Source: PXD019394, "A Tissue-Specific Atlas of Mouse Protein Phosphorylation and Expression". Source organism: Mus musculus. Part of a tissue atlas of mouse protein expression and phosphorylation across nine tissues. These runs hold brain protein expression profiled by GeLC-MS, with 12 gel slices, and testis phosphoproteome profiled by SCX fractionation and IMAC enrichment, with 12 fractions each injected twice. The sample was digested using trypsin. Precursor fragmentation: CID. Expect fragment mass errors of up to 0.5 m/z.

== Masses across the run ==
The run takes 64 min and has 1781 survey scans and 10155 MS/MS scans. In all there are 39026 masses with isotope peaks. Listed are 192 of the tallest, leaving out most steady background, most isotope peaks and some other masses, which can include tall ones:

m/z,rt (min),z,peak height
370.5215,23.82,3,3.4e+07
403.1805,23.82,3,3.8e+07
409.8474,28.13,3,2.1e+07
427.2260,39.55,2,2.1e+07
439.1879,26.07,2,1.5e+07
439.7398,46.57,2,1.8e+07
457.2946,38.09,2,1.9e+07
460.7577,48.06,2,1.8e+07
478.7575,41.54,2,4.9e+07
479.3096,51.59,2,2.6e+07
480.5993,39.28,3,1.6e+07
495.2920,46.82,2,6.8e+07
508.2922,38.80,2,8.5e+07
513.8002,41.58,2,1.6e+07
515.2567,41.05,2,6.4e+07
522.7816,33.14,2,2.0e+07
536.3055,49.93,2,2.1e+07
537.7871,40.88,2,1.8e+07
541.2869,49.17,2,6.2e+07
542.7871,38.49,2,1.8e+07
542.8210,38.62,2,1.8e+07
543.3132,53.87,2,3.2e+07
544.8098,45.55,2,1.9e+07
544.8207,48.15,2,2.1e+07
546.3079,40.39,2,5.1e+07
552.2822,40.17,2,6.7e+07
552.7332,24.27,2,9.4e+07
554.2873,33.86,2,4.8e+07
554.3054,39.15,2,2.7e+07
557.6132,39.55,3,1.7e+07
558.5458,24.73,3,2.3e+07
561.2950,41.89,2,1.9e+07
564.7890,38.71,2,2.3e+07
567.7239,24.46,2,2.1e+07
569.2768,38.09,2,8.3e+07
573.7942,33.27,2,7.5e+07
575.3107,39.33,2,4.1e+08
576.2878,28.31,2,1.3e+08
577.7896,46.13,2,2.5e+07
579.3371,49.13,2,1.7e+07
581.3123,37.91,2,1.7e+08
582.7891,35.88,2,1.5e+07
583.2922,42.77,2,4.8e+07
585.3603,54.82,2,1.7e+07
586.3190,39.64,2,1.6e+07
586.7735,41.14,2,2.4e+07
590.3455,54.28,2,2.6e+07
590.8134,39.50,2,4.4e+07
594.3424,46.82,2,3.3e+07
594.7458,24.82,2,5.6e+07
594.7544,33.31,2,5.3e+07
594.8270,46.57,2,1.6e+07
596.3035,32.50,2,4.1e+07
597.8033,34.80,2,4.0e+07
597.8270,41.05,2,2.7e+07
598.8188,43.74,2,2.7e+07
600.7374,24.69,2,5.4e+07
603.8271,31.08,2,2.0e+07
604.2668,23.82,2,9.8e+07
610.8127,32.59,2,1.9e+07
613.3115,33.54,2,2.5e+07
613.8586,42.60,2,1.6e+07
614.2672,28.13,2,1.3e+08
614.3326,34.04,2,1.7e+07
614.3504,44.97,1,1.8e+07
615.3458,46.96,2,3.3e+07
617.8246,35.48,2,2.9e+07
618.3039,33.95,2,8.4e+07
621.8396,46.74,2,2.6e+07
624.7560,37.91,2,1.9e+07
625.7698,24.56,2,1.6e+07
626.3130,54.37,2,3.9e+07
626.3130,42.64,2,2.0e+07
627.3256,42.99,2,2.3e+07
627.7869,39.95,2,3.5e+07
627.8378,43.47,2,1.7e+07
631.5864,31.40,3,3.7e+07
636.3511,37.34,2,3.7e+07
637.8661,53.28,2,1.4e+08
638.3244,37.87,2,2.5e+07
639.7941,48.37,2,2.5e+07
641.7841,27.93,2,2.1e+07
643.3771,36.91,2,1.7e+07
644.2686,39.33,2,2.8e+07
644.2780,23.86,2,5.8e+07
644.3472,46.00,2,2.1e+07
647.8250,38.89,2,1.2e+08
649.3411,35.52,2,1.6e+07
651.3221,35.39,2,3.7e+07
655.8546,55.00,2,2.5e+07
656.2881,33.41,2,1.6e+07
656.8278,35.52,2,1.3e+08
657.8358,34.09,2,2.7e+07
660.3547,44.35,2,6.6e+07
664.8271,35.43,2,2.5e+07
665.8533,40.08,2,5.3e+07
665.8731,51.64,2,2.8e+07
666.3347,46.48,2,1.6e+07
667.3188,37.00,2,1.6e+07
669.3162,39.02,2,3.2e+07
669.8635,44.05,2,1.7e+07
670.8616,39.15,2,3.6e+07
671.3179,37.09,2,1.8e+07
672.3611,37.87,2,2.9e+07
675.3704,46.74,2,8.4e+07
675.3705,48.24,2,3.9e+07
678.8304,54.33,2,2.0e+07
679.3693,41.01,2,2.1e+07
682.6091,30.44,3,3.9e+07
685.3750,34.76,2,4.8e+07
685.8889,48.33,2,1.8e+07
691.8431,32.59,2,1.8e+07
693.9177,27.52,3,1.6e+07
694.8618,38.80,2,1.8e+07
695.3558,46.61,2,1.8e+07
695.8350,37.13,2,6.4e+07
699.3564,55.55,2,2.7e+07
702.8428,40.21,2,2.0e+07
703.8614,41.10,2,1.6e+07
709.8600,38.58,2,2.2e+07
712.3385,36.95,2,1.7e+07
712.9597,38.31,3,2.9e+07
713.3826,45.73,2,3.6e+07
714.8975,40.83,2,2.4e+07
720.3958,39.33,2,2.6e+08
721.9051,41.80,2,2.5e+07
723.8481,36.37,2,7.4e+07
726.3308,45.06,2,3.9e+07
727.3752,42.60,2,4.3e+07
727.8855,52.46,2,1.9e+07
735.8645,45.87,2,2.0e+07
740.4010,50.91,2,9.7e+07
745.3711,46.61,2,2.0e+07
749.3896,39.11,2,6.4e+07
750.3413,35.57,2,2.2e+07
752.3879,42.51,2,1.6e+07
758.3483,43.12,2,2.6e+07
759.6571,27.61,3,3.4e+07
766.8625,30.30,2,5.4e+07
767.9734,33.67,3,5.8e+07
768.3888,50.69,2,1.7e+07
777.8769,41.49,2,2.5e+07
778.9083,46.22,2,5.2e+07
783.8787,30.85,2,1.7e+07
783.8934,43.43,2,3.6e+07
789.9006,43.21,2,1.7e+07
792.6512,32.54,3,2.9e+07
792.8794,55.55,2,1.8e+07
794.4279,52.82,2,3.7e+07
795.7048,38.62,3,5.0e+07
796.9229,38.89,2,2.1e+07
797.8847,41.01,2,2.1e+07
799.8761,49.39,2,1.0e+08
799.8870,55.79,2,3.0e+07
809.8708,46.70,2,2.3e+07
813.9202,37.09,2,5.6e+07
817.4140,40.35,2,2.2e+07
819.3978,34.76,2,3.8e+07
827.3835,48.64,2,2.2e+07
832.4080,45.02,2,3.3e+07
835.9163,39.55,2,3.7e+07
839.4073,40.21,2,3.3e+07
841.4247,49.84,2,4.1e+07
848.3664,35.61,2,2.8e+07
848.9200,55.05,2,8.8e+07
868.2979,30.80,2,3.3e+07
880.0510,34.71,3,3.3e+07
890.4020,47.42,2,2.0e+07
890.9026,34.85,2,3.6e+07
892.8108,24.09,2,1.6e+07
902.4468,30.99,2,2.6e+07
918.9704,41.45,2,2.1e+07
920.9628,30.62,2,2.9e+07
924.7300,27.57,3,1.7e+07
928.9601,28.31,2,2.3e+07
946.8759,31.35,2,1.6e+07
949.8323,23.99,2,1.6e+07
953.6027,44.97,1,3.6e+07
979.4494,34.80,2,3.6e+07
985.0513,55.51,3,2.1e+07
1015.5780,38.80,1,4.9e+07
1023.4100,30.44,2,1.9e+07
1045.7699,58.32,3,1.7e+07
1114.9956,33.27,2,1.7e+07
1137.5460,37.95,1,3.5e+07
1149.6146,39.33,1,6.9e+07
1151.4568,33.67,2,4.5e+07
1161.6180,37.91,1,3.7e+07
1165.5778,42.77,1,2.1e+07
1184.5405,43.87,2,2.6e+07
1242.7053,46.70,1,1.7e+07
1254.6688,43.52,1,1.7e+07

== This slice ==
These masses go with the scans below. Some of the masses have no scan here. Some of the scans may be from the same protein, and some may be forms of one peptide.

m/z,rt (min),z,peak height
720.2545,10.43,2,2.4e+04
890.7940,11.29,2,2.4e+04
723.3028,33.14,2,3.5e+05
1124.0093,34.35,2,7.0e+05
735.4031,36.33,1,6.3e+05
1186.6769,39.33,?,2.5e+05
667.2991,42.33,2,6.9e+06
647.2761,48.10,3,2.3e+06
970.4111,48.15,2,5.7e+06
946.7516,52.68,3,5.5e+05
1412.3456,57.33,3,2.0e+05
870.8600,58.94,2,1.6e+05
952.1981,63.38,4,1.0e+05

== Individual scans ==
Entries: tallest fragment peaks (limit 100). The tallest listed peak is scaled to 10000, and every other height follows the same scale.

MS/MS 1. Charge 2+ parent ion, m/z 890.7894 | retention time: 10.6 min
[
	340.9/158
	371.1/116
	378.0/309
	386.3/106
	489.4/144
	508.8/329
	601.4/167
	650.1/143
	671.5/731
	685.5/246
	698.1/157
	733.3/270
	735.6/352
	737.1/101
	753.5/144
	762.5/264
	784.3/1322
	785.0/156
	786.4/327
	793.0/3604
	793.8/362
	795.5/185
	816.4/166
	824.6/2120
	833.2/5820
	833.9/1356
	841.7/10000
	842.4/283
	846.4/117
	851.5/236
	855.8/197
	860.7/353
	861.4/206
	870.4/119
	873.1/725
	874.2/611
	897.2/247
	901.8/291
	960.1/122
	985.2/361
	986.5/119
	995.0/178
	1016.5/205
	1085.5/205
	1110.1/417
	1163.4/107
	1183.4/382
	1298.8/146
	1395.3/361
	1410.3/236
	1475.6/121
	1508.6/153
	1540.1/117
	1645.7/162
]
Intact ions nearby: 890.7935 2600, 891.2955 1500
Annotation: y8++ = 508.8, y5 = 671.5, y11++ = 733.3, y6 = 786.4, y13-H2O++ = 824.6, y13++ = 833.9, precursor-H3PO4++ = 841.7, b8-H3PO4 = 897.2, y8 = 1016.5, y9-H3PO4 = 1085.5, b9 = 1110.1, y9 = 1183.4, b11 = 1395.3, b13-H3PO4 = 1508.6
Possible sequences:
#1 NSNS[Phospho]DS[Phospho]DDDERPNR (strong, 90%)
#2 NS[Phospho]NSDS[Phospho]DDDERPNR (very weak, 10%)
These differ only in where the modification sits.
Source protein: RNA polymerase-associated protein CTR9 homolog (Ctr9, Q62018)

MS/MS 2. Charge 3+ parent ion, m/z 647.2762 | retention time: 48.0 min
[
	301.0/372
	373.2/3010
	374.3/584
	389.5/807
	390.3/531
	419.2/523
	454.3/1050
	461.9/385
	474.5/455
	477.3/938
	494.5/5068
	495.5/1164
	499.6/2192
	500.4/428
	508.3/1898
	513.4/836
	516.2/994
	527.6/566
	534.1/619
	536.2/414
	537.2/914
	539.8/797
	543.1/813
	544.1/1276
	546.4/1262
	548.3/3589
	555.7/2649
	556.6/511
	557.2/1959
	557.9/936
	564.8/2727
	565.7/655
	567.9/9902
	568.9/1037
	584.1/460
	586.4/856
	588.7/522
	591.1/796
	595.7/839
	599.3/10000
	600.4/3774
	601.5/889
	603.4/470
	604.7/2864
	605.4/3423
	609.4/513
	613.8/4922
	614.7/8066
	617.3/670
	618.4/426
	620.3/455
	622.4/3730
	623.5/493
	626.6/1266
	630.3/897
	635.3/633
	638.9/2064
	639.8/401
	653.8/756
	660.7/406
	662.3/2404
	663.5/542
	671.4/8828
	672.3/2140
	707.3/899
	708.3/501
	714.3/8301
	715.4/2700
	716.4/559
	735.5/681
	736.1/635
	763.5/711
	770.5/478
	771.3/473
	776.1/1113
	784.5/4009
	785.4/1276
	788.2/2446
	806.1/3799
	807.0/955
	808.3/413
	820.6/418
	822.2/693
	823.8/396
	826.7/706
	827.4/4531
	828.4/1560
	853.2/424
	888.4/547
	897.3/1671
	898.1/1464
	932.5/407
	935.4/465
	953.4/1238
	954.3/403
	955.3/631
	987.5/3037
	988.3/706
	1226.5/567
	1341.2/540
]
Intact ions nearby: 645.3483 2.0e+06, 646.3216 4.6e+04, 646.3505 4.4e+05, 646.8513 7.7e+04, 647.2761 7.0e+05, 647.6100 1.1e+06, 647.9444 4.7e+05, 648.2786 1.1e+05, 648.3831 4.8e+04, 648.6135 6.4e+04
Annotation: y3 = 373.2, y3 isotope = 374.3, b8++ = 477.3, y8++ = 494.5, b9-H3PO4++ = 508.3, b9++ = 557.2, b10-H3PO4++ = 564.8, y9++ = 567.9, y5 = 599.3, y5 isotope = 600.4, b10-H2O++ = 604.7, b10++ = 613.8, precursor-H3PO4+++ = 614.7, y10++ = 617.3, b5 = 620.3, b11-H3PO4++ = 622.4, y11++ = 660.7, b11-H2O++ = 662.3, b11++ = 671.4, b6 = 707.3, y6 = 714.3, y6 isotope = 715.4, b13-H3PO4++ = 735.5, b13++ = 784.5, b7-H2O = 788.2, y7 = 827.4, y7 isotope = 828.4, b15++ = 897.3, b8-H2O = 935.4, b8 = 953.4, b8 isotope = 954.3, y8 = 987.5, y8 isotope = 988.3, b10 = 1226.5
Possible sequences:
#1 SIS[Phospho]HDSVFC[Carbamidomethyl]LDPEPEK (moderate, 65%)
#2 S[Phospho]ISHDSVFC[Carbamidomethyl]LDPEPEK (very weak, 30%)
These differ only in where the modification sits.
Source protein: Acrosomal protein KIAA1210 (Kiaa1210, E9Q0C6)

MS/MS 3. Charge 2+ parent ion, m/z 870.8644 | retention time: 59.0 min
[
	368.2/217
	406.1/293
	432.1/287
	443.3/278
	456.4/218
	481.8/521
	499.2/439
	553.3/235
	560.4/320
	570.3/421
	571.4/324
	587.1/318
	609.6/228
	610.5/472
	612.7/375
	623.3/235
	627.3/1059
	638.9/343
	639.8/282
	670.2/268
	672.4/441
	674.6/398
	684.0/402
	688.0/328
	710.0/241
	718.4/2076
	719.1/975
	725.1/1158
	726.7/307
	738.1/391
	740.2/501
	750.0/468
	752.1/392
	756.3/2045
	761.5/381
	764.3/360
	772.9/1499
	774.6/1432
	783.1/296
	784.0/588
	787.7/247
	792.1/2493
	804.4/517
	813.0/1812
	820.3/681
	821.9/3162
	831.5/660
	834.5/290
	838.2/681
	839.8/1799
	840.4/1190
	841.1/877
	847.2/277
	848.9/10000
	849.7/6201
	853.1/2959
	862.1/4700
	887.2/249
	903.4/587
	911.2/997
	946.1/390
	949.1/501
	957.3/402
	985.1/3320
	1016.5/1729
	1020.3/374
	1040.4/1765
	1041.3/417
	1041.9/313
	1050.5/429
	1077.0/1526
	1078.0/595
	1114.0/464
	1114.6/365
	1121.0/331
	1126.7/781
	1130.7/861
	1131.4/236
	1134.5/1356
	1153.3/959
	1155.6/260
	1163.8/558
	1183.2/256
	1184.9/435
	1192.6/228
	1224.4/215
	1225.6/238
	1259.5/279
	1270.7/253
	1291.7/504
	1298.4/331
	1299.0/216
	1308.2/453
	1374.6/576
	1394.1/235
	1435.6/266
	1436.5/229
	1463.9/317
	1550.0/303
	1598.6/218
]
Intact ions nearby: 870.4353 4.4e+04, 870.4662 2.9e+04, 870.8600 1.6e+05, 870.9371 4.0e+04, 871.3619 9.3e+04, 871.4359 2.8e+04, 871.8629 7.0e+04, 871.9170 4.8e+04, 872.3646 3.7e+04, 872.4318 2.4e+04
Annotation: b6 = 627.3, y5 = 725.1, y6-H3PO4 = 740.2, b7 = 756.3, precursor-H3PO4++ = 821.9, y6 = 838.2, precursor-H2O++ = 862.1, y7-H3PO4 = 887.2, b8 = 903.4, y7 = 985.1, b9 = 1016.5, b10 = 1130.7, b11 = 1259.5, y10 = 1298.4, b12 = 1374.6
Possible sequences:
#1 SKLNLAEFLNEDT[Phospho]S[Phospho] (very strong, 99%)
Source protein: Non-SMC condensin I complex, subunit G (Ncapg, E9PWG6)

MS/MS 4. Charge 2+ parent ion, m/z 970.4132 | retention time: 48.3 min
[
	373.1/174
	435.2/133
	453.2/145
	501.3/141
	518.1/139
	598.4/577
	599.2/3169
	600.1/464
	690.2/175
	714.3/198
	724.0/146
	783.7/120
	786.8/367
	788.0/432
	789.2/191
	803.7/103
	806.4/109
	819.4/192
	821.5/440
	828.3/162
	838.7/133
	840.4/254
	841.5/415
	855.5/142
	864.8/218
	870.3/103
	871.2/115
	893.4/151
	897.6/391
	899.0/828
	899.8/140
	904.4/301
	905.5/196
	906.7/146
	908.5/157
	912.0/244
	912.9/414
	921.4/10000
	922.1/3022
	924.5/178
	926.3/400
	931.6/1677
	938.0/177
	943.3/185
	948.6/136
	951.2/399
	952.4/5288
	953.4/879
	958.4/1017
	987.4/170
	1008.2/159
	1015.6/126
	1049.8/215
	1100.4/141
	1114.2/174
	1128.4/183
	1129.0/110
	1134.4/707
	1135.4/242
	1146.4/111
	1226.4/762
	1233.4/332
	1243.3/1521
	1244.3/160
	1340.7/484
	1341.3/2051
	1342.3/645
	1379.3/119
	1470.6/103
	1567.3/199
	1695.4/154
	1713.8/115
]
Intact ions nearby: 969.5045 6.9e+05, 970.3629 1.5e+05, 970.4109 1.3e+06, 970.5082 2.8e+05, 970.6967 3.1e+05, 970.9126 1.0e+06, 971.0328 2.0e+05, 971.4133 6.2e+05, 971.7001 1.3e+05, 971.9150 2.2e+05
Annotation: y5 = 599.2, y5 isotope = 600.1, y13++ = 786.8, y14-H3PO4++ = 821.5, precursor-H3PO4++ = 921.4, b10-H3PO4 = 1128.4, y9 = 1134.4, y9 isotope = 1135.4, b10 = 1226.4, y10 = 1233.4, b11-H3PO4 = 1243.3, b11-H3PO4 isotope = 1244.3, b12-H3PO4 = 1340.7, b11 = 1341.3, b11 isotope = 1342.3
Possible sequences:
#1 SIS[Phospho]HDSVFC[Carbamidomethyl]LDPEPEK (strong, 90%)
#2 SISHDS[Phospho]VFC[Carbamidomethyl]LDPEPEK (very weak, 5%)
These differ only in where the modification sits.
Source protein: Acrosomal protein KIAA1210 (Kiaa1210, E9Q0C6)

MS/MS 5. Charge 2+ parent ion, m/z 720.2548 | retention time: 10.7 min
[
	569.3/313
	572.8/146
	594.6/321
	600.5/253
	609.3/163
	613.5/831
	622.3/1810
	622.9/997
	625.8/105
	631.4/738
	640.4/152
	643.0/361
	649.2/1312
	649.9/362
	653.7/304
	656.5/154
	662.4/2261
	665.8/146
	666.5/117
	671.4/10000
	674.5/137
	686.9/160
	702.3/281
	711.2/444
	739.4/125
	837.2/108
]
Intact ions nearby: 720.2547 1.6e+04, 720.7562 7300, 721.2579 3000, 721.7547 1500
Annotation: b5 = 569.3, precursor-H3PO4++ = 671.4, b7-H3PO4 = 739.4
Possible sequences:
#1 GPREEST[Phospho]S[Phospho]C[Carbamidomethyl]TR (very weak, 30%)
#2 GPREES[Phospho]TS[Phospho]C[Carbamidomethyl]TR (very weak, 20%)
#3 GPREEST[Phospho]SC[Carbamidomethyl]T[Phospho]R (very weak, 15%)
#4 GPREES[Phospho]TSC[Carbamidomethyl]T[Phospho]R (very weak, 10%)
These differ only in where the modification sits.
Source protein: Melanoma-associated antigen B4 (Mageb4, A2A9R3), if the peptide is right

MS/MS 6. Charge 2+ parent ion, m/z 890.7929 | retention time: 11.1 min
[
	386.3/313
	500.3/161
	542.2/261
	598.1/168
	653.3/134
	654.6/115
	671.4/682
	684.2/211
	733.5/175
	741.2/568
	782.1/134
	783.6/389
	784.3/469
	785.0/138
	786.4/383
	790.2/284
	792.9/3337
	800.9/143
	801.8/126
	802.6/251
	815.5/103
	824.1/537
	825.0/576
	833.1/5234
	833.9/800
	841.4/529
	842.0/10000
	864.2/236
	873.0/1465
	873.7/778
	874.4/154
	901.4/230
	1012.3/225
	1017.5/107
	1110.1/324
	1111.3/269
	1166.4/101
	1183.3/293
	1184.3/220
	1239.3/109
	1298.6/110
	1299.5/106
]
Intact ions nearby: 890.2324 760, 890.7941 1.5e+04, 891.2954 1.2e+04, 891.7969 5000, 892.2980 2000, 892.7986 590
The same precursor as scan 1. Shared peaks include that scan's b9, y5, y6 and y9.
Annotation: y3 = 386.3, y4 = 542.2, y5 = 671.4, y11-H3PO4++ = 684.2, y12-H3PO4++ = 741.2, b7-H3PO4 = 782.1, y6 = 786.4, y12++ = 790.2, precursor-H3PO4++ = 842.0, y7 = 901.4, b9-H3PO4 = 1012.3, b9 = 1110.1, y9 = 1183.3, y9 isotope = 1184.3, b10 = 1239.3
Possible sequences:
#1 NSNS[Phospho]DS[Phospho]DDDERPNR (very strong, 99%)
Source protein: RNA polymerase-associated protein CTR9 homolog (Ctr9, Q62018)

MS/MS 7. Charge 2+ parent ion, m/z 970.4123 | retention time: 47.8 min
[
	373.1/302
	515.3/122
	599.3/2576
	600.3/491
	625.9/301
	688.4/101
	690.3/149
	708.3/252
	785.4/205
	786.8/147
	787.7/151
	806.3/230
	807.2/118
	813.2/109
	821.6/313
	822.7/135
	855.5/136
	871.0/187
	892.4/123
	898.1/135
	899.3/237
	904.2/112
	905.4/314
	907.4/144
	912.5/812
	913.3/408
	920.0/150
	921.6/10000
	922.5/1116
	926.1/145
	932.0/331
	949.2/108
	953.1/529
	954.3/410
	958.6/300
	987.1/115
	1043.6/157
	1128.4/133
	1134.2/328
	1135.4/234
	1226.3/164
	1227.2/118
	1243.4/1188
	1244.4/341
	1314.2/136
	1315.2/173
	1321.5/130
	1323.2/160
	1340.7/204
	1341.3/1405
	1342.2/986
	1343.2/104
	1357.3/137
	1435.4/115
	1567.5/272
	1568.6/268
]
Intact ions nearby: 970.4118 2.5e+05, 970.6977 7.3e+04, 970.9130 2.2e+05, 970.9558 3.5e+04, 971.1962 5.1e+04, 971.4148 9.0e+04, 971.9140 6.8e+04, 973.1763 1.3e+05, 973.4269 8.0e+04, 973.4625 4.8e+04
Same precursor as scan 4. Recurring here: scan 4's b11, y5 and y9.
Annotation: y3 = 373.1, y5 = 599.3, y5 isotope = 600.3, b7-H3PO4 = 708.3, b7 = 806.3, b7 isotope = 807.2, y14-H3PO4++ = 821.6, precursor-H3PO4++ = 921.6, b8 = 953.1, b8 isotope = 954.3, b10-H3PO4 = 1128.4, y9 = 1134.2, y9 isotope = 1135.4, b11-H3PO4 = 1243.4, b11-H3PO4 isotope = 1244.4, b11 = 1341.3, b11 isotope = 1342.2, b13 = 1567.5, b13 isotope = 1568.6
Possible sequences:
#1 SIS[Phospho]HDSVFC[Carbamidomethyl]LDPEPEK (moderate, 65%)
#2 S[Phospho]ISHDSVFC[Carbamidomethyl]LDPEPEK (very weak, 30%)
#3 SISHDS[Phospho]VFC[Carbamidomethyl]LDPEPEK (very weak, 5%)
These differ only in where the modification sits.
Source protein: Acrosomal protein KIAA1210 (Kiaa1210, E9Q0C6)

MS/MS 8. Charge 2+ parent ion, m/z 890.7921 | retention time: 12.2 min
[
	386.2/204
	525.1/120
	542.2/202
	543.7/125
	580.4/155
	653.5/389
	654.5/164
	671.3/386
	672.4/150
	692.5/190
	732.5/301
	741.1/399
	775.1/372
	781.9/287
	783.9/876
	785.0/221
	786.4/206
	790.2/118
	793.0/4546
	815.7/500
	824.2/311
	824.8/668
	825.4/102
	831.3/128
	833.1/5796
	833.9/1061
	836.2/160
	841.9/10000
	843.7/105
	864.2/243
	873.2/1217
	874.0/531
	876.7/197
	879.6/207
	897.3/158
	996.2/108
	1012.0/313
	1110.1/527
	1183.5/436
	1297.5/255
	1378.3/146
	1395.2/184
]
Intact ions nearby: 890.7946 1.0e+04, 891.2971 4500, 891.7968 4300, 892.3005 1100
The same precursor as scan 6. Shared peaks include scan 6's y3, y4, y5, y6 and y9.
Annotation: y3 = 386.2, y4 = 542.2, y5 = 671.3, y5 isotope = 672.4, y6 = 786.4, y13-H2O++ = 824.8, y13++ = 833.9, precursor-H3PO4++ = 841.9, b8-H3PO4 = 897.3, y9 = 1183.5, b11-H3PO4 = 1297.5
Possible sequences:
#1 NSNS[Phospho]DS[Phospho]DDDERPNR (strong, 90%)
#2 NS[Phospho]NSDS[Phospho]DDDERPNR (very weak, 5%)
These differ only in where the modification sits.
Source protein: RNA polymerase-associated protein CTR9 homolog (Ctr9, Q62018)

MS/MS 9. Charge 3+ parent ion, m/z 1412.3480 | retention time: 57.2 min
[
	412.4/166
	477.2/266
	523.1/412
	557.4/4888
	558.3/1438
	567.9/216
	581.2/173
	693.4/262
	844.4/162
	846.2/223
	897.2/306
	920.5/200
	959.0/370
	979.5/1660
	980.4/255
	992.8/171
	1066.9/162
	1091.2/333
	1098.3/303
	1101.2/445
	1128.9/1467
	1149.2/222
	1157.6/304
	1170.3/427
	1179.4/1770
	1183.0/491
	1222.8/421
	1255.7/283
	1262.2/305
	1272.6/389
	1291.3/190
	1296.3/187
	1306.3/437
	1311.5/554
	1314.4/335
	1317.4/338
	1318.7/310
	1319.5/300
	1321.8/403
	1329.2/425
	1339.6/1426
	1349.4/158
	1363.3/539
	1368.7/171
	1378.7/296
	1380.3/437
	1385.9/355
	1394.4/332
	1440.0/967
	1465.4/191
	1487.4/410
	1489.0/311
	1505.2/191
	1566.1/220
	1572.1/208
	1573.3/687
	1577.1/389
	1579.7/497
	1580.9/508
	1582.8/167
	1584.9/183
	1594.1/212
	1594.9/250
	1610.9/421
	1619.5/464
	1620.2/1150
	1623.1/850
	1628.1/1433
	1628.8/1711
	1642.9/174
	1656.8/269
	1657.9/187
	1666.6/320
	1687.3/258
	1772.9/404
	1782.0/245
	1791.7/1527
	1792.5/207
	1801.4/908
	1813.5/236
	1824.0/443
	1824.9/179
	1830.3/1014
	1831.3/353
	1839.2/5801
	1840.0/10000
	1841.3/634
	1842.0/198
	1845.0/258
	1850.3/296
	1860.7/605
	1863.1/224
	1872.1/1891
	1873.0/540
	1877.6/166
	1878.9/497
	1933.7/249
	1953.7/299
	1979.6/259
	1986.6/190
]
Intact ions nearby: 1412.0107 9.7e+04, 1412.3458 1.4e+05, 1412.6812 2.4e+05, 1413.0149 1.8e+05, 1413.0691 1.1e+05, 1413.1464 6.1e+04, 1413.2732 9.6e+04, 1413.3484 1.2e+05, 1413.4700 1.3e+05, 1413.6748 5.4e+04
Annotation: y5 = 557.4, y5 isotope = 558.3, y9 = 979.5, y9 isotope = 980.4, y22++ = 1128.9, y23++ = 1179.4, b23++ = 1306.3, y12 = 1339.6, y27++ = 1385.9, b27-NH3++ = 1440.0, b30-NH3++ = 1620.2, y31++ = 1623.1, b30++ = 1628.1, b33++ = 1782.0, y18 = 1791.7, b34-H2O++ = 1830.3, b34++ = 1839.2, y35++ = 1872.1
Possible sequences:
#1 YSLQPWQSTPFEQVSVTPDHDPAAAAASWSPPIDPPTSR picked at isotope +1 (moderate, 70%)
#2 YSLQPWQ[Deamidated]STPFEQVSVTPDHDPAAAAASWSPPIDPPTSR (very weak, 10%)
#3 YSLQPWQSTPFEQ[Deamidated]VSVTPDHDPAAAAASWSPPIDPPTSR (very weak, 5%)
Source protein: Acrosomal protein KIAA1210 (Kiaa1210, E9Q0C6), if the peptide is right

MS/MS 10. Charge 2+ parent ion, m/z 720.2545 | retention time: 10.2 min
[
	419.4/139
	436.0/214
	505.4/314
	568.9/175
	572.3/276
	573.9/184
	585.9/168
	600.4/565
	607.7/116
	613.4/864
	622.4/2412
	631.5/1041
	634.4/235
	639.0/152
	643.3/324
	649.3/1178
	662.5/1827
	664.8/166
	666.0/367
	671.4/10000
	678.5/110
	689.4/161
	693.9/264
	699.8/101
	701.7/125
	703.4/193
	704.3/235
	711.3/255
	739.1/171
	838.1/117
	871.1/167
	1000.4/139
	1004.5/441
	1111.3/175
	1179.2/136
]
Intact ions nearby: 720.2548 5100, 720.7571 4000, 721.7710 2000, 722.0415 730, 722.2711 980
Annotation: precursor-H3PO4++ = 671.4, y5 = 704.3, precursor-H2O++ = 711.3
Possible sequences:
#1 GPREES[Phospho]TS[Phospho]C[Carbamidomethyl]TR (moderate, 65%)
#2 GPREEST[Phospho]S[Phospho]C[Carbamidomethyl]TR (very weak, 10%)
#3 GPREES[Phospho]TSC[Carbamidomethyl]T[Phospho]R (very weak, 10%)
#4 GPREES[Phospho]T[Phospho]SC[Carbamidomethyl]TR (very weak, 10%)
These differ only in where the modification sits.
Source protein: Melanoma-associated antigen B4 (Mageb4, A2A9R3)

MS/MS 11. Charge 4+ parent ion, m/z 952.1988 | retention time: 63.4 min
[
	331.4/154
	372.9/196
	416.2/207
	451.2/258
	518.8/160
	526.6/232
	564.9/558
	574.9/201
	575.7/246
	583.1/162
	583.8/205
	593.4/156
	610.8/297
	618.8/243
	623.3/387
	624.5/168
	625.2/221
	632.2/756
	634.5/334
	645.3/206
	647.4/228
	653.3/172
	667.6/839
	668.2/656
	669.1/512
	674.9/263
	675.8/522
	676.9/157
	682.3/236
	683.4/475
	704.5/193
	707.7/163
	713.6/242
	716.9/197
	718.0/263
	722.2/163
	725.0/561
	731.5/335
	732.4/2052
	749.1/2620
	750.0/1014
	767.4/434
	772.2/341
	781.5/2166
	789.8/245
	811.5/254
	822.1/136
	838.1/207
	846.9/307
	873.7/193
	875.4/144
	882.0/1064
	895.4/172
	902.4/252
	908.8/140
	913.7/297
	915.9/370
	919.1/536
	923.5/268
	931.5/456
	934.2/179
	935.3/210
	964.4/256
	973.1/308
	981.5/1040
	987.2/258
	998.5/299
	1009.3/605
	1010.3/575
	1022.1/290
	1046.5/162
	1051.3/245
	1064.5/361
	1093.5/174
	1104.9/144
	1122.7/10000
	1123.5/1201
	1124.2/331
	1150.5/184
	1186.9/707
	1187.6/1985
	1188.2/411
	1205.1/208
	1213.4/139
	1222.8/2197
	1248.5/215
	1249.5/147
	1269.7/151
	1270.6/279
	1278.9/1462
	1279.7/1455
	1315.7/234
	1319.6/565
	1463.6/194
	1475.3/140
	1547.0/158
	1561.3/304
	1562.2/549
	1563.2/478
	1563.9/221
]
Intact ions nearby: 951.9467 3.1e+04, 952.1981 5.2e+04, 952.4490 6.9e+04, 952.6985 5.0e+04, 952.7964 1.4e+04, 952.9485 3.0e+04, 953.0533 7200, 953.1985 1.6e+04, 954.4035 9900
Annotation: b10-H3PO4++ = 632.2, b11-H3PO4++ or y18-H2O+++ = 667.6, b12-H3PO4++ or b5 = 732.4, y20+++ = 749.1, b12++ = 781.5, y15++ = 882.0, y16++ = 931.5, b17-H3PO4++ = 973.1, y17++ = 981.5, b8-H3PO4 = 1051.3, y20++ = 1122.7, y10-NH3 or y21++ = 1187.6, y22++ = 1222.8, b9 = 1248.5, b9 isotope = 1249.5, y23++ = 1278.9, y11 = 1319.6
Possible sequences:
#1 LRS[Phospho]QS[Phospho]EC[Carbamidomethyl]QVLAEPEGVVAADWDILMQPPPRPR picked at isotope +1 (strong, 95%)
Source protein: Acrosomal protein KIAA1210 (Kiaa1210, E9Q0C6)

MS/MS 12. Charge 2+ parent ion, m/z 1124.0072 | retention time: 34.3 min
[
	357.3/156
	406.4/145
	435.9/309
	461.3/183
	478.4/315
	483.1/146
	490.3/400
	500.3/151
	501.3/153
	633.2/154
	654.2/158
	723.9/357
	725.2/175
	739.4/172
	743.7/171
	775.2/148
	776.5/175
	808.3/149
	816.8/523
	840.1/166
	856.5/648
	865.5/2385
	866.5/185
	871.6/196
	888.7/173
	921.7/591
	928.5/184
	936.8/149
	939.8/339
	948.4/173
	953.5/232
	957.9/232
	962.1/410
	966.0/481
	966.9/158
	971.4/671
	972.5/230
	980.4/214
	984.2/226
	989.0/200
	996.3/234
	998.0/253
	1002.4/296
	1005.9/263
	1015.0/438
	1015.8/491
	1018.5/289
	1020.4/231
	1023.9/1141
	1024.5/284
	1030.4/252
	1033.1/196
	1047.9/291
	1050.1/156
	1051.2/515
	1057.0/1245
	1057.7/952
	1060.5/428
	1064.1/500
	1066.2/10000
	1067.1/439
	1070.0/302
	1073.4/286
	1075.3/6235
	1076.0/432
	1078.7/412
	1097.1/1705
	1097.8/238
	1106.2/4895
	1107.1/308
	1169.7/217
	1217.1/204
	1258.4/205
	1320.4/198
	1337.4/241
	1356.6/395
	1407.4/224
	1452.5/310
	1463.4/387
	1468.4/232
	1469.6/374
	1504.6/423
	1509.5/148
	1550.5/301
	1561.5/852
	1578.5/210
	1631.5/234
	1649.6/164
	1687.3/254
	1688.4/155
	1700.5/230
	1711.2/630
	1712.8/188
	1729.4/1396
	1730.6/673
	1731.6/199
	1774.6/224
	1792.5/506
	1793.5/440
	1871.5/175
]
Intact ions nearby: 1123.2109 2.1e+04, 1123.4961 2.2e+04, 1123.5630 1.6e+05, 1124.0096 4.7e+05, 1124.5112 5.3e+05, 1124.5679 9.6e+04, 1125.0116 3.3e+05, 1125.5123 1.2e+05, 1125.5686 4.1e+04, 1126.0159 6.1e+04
Annotation: y16++ = 865.5, y18++ = 980.4, y9-H3PO4 = 1002.4, y20-H3PO4++ = 1018.5, y19++ = 1023.9, precursor-H3PO4++ = 1075.3, b13-H2O = 1258.4, b14 = 1407.4, y14-H3PO4 = 1463.4, y13 = 1504.6, y14 = 1561.5, y16 = 1729.4, y16 isotope = 1730.6, b18-H3PO4 = 1792.5, b18-H3PO4 isotope = 1793.5
Possible sequences:
#1 LSSTEPAGSTESEMTKSS[Phospho]PLK (moderate, 75%)
#2 LSSTEPAGSTESEMTKS[Phospho]SPLK (very weak, 15%)
These differ only in where the modification sits.
Source protein: Anillin (Anln, Q8K298)

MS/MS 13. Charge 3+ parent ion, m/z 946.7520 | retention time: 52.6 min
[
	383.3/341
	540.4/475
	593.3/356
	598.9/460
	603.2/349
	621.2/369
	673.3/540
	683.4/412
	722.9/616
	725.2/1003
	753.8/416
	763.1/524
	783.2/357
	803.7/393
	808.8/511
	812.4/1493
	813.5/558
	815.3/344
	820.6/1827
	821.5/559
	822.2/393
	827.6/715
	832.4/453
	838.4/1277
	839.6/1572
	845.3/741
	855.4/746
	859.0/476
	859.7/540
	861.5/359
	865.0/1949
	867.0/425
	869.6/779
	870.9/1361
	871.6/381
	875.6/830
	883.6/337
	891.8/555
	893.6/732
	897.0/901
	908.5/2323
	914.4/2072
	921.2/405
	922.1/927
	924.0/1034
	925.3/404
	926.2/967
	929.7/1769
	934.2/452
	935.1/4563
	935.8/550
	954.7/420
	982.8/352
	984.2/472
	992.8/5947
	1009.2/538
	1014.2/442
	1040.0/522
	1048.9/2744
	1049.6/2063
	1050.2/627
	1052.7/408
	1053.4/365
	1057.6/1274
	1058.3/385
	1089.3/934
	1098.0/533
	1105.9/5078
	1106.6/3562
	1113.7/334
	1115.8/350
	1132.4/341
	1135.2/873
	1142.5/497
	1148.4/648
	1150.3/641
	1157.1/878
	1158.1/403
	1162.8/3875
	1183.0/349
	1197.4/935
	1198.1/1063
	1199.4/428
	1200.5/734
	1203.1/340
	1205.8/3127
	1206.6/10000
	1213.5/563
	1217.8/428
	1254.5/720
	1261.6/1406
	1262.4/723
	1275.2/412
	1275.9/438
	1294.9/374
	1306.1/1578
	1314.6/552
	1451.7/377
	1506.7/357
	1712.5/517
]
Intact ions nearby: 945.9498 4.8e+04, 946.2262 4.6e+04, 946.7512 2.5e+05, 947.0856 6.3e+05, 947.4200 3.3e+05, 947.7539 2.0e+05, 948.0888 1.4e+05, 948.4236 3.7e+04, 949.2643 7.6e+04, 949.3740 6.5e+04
Annotation: y4 = 540.4, y6 = 725.2, y7 = 812.4, y7 isotope = 813.5, y13++ = 820.6, b8-NH3 or y22-H3PO4+++ = 838.4, y8-H3PO4 = 845.3, b8 = 855.4, b15++ = 867.0, y22+++ = 870.9, precursor-H3PO4+++ = 914.4, y16++ = 992.8, b17++ = 1014.2, y17++ or b18-H2O++ = 1048.9, b18++ = 1057.6, y9-NH3 = 1089.3, y18++ = 1105.9, y19-H3PO4++ = 1113.7, y20-H3PO4++ = 1157.1, y19++ = 1162.8, y20-H2O++ or y20-NH3++ = 1197.4, y20++ = 1205.8, b12 = 1314.6
Possible sequences:
#1 LDAQSLNLSQEDFDRYMSGQTS[Phospho]PR (strong, 90%)
#2 LDAQSLNLSQEDFDRYMSGQT[Phospho]SPR (very weak, 5%)
These differ only in where the modification sits.
Source protein: Rab5 GDP/GTP exchange factor (Rabgef1, Q9JM13)

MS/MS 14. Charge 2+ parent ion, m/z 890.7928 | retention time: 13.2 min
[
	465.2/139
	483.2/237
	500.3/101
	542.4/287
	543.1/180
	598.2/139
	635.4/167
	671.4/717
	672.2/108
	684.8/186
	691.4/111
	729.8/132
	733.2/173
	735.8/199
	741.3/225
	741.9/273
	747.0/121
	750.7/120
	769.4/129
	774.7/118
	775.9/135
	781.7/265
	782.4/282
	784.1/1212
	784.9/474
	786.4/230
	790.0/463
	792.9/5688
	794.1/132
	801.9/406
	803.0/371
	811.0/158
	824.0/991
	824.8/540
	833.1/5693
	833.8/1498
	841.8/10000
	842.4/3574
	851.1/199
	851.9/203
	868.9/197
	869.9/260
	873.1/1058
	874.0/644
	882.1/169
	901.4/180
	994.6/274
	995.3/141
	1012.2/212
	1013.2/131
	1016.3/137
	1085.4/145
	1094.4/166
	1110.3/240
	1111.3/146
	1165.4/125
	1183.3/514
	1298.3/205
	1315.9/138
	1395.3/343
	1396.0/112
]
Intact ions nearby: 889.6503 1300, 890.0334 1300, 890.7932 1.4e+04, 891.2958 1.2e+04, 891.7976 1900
The same precursor as scan 6, but 2 min later. The peaks in common include scan 6's b9, y4, y5, y6 and y9.
Annotation: b4 = 483.2, b5-H3PO4 = 500.3, y4 = 542.4, y5 = 671.4, y12-H3PO4++ = 741.3, b7-H3PO4 = 782.4, y6 = 786.4, y13++ = 833.8, precursor-H3PO4++ = 841.8, b9-H3PO4 = 1012.2, b9-H3PO4 isotope = 1013.2, b9 = 1110.3, b9 isotope = 1111.3, y9 = 1183.3, b11 = 1395.3
Possible sequences:
#1 NSNS[Phospho]DS[Phospho]DDDERPNR (strong, 95%)
Source protein: RNA polymerase-associated protein CTR9 homolog (Ctr9, Q62018)

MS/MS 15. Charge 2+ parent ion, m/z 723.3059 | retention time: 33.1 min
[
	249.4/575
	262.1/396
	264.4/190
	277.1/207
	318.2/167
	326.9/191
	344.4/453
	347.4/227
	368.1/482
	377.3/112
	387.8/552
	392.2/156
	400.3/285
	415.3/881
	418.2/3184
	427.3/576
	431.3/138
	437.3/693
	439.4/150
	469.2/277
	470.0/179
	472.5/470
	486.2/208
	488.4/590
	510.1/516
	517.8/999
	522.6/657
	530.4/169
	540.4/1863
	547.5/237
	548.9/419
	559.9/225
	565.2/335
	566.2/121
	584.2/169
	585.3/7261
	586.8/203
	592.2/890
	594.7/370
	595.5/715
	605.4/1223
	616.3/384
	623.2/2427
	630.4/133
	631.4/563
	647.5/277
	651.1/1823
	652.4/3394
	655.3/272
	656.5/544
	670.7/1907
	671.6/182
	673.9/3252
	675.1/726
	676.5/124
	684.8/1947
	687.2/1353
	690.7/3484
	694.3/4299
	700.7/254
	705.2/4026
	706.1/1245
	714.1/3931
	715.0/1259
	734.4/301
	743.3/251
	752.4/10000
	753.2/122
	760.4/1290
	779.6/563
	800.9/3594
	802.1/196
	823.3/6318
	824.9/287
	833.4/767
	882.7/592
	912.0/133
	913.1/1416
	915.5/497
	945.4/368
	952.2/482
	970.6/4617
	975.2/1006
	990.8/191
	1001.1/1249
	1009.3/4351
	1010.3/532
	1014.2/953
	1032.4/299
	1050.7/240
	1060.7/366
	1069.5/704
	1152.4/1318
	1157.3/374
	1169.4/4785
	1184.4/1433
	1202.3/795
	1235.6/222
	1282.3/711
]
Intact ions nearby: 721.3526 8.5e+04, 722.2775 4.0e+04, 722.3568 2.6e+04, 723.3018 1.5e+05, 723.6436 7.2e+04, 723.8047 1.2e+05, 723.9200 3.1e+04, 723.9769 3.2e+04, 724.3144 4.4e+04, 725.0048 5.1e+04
Annotation: y2 = 262.1, b2 = 277.1, b3 = 437.3, y10++ = 585.3, b5 = 623.2, y5 = 655.3, b11++ = 670.7, b6 = 694.3, precursor-H2O++ = 714.1, y6 = 752.4, y6 isotope = 753.2, y7 = 823.3, y9 = 1009.3, y9 isotope = 1010.3, b9 = 1069.5, y10-NH3 = 1152.4, y10 = 1169.4, b10 = 1184.4
Possible sequences:
#1 YIC[Carbamidomethyl]GEAPDYDRS (very strong, 99%)
Source protein: Glutathione S-transferase Mu 5 (Gstm5, P48774)

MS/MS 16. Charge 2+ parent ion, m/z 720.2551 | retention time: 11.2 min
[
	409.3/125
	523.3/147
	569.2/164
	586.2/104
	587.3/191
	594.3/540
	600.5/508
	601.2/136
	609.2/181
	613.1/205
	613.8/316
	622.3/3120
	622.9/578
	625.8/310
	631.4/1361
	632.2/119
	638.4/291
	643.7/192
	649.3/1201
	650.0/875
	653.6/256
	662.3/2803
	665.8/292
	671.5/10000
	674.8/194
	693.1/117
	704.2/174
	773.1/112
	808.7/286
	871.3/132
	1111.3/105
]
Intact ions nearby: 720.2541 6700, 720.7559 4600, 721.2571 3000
Annotation: y9-H3PO4++ = 594.3, b6-H3PO4 = 638.4, precursor-H3PO4++ = 671.5
Possible sequences:
#1 GPREES[Phospho]T[Phospho]SC[Carbamidomethyl]TR (very weak, 35%)
#2 GPREES[Phospho]TS[Phospho]C[Carbamidomethyl]TR (very weak, 30%)
#3 GPREES[Phospho]TSC[Carbamidomethyl]T[Phospho]R (very weak, 15%)
These differ only in where the modification sits.
Source protein: Melanoma-associated antigen B4 (Mageb4, A2A9R3)

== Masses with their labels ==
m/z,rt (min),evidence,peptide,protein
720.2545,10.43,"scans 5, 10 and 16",GPREES[Phospho]TS[Phospho]C[Carbamidomethyl]TR (site uncertain),Mageb4
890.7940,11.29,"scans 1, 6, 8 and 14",NSNS[Phospho]DS[Phospho]DDDERPNR,Ctr9
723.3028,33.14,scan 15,YIC[Carbamidomethyl]GEAPDYDRS,Gstm5
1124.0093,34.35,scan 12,LSSTEPAGSTESEMTKSS[Phospho]PLK (site uncertain),Anln
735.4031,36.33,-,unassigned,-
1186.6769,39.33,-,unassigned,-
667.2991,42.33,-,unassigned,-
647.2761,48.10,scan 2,SIS[Phospho]HDSVFC[Carbamidomethyl]LDPEPEK (site uncertain),Kiaa1210
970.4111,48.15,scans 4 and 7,SIS[Phospho]HDSVFC[Carbamidomethyl]LDPEPEK (site uncertain),Kiaa1210
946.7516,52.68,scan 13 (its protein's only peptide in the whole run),LDAQSLNLSQEDFDRYMSGQTS[Phospho]PR (site uncertain),Rabgef1 (rests on one peptide)
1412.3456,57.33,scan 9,YSLQPWQSTPFEQVSVTPDHDPAAAAASWSPPIDPPTSR picked at isotope +1 (uncertain),"Kiaa1210, if the peptide is right"
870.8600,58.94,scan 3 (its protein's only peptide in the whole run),SKLNLAEFLNEDT[Phospho]S[Phospho],Ncapg (rests on one peptide)
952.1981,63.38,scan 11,LRS[Phospho]QS[Phospho]EC[Carbamidomethyl]QVLAEPEGVVAADWDILMQPPPRPR picked at isotope +1,Kiaa1210

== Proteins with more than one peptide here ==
- Scans 2, 4, 7 and 11: 2 peptides of Acrosomal protein KIAA1210 (Kiaa1210, E9Q0C6). These scans cover residues 76-91 and 754-785 of its 1637 residues. Scan 9 may belong here too.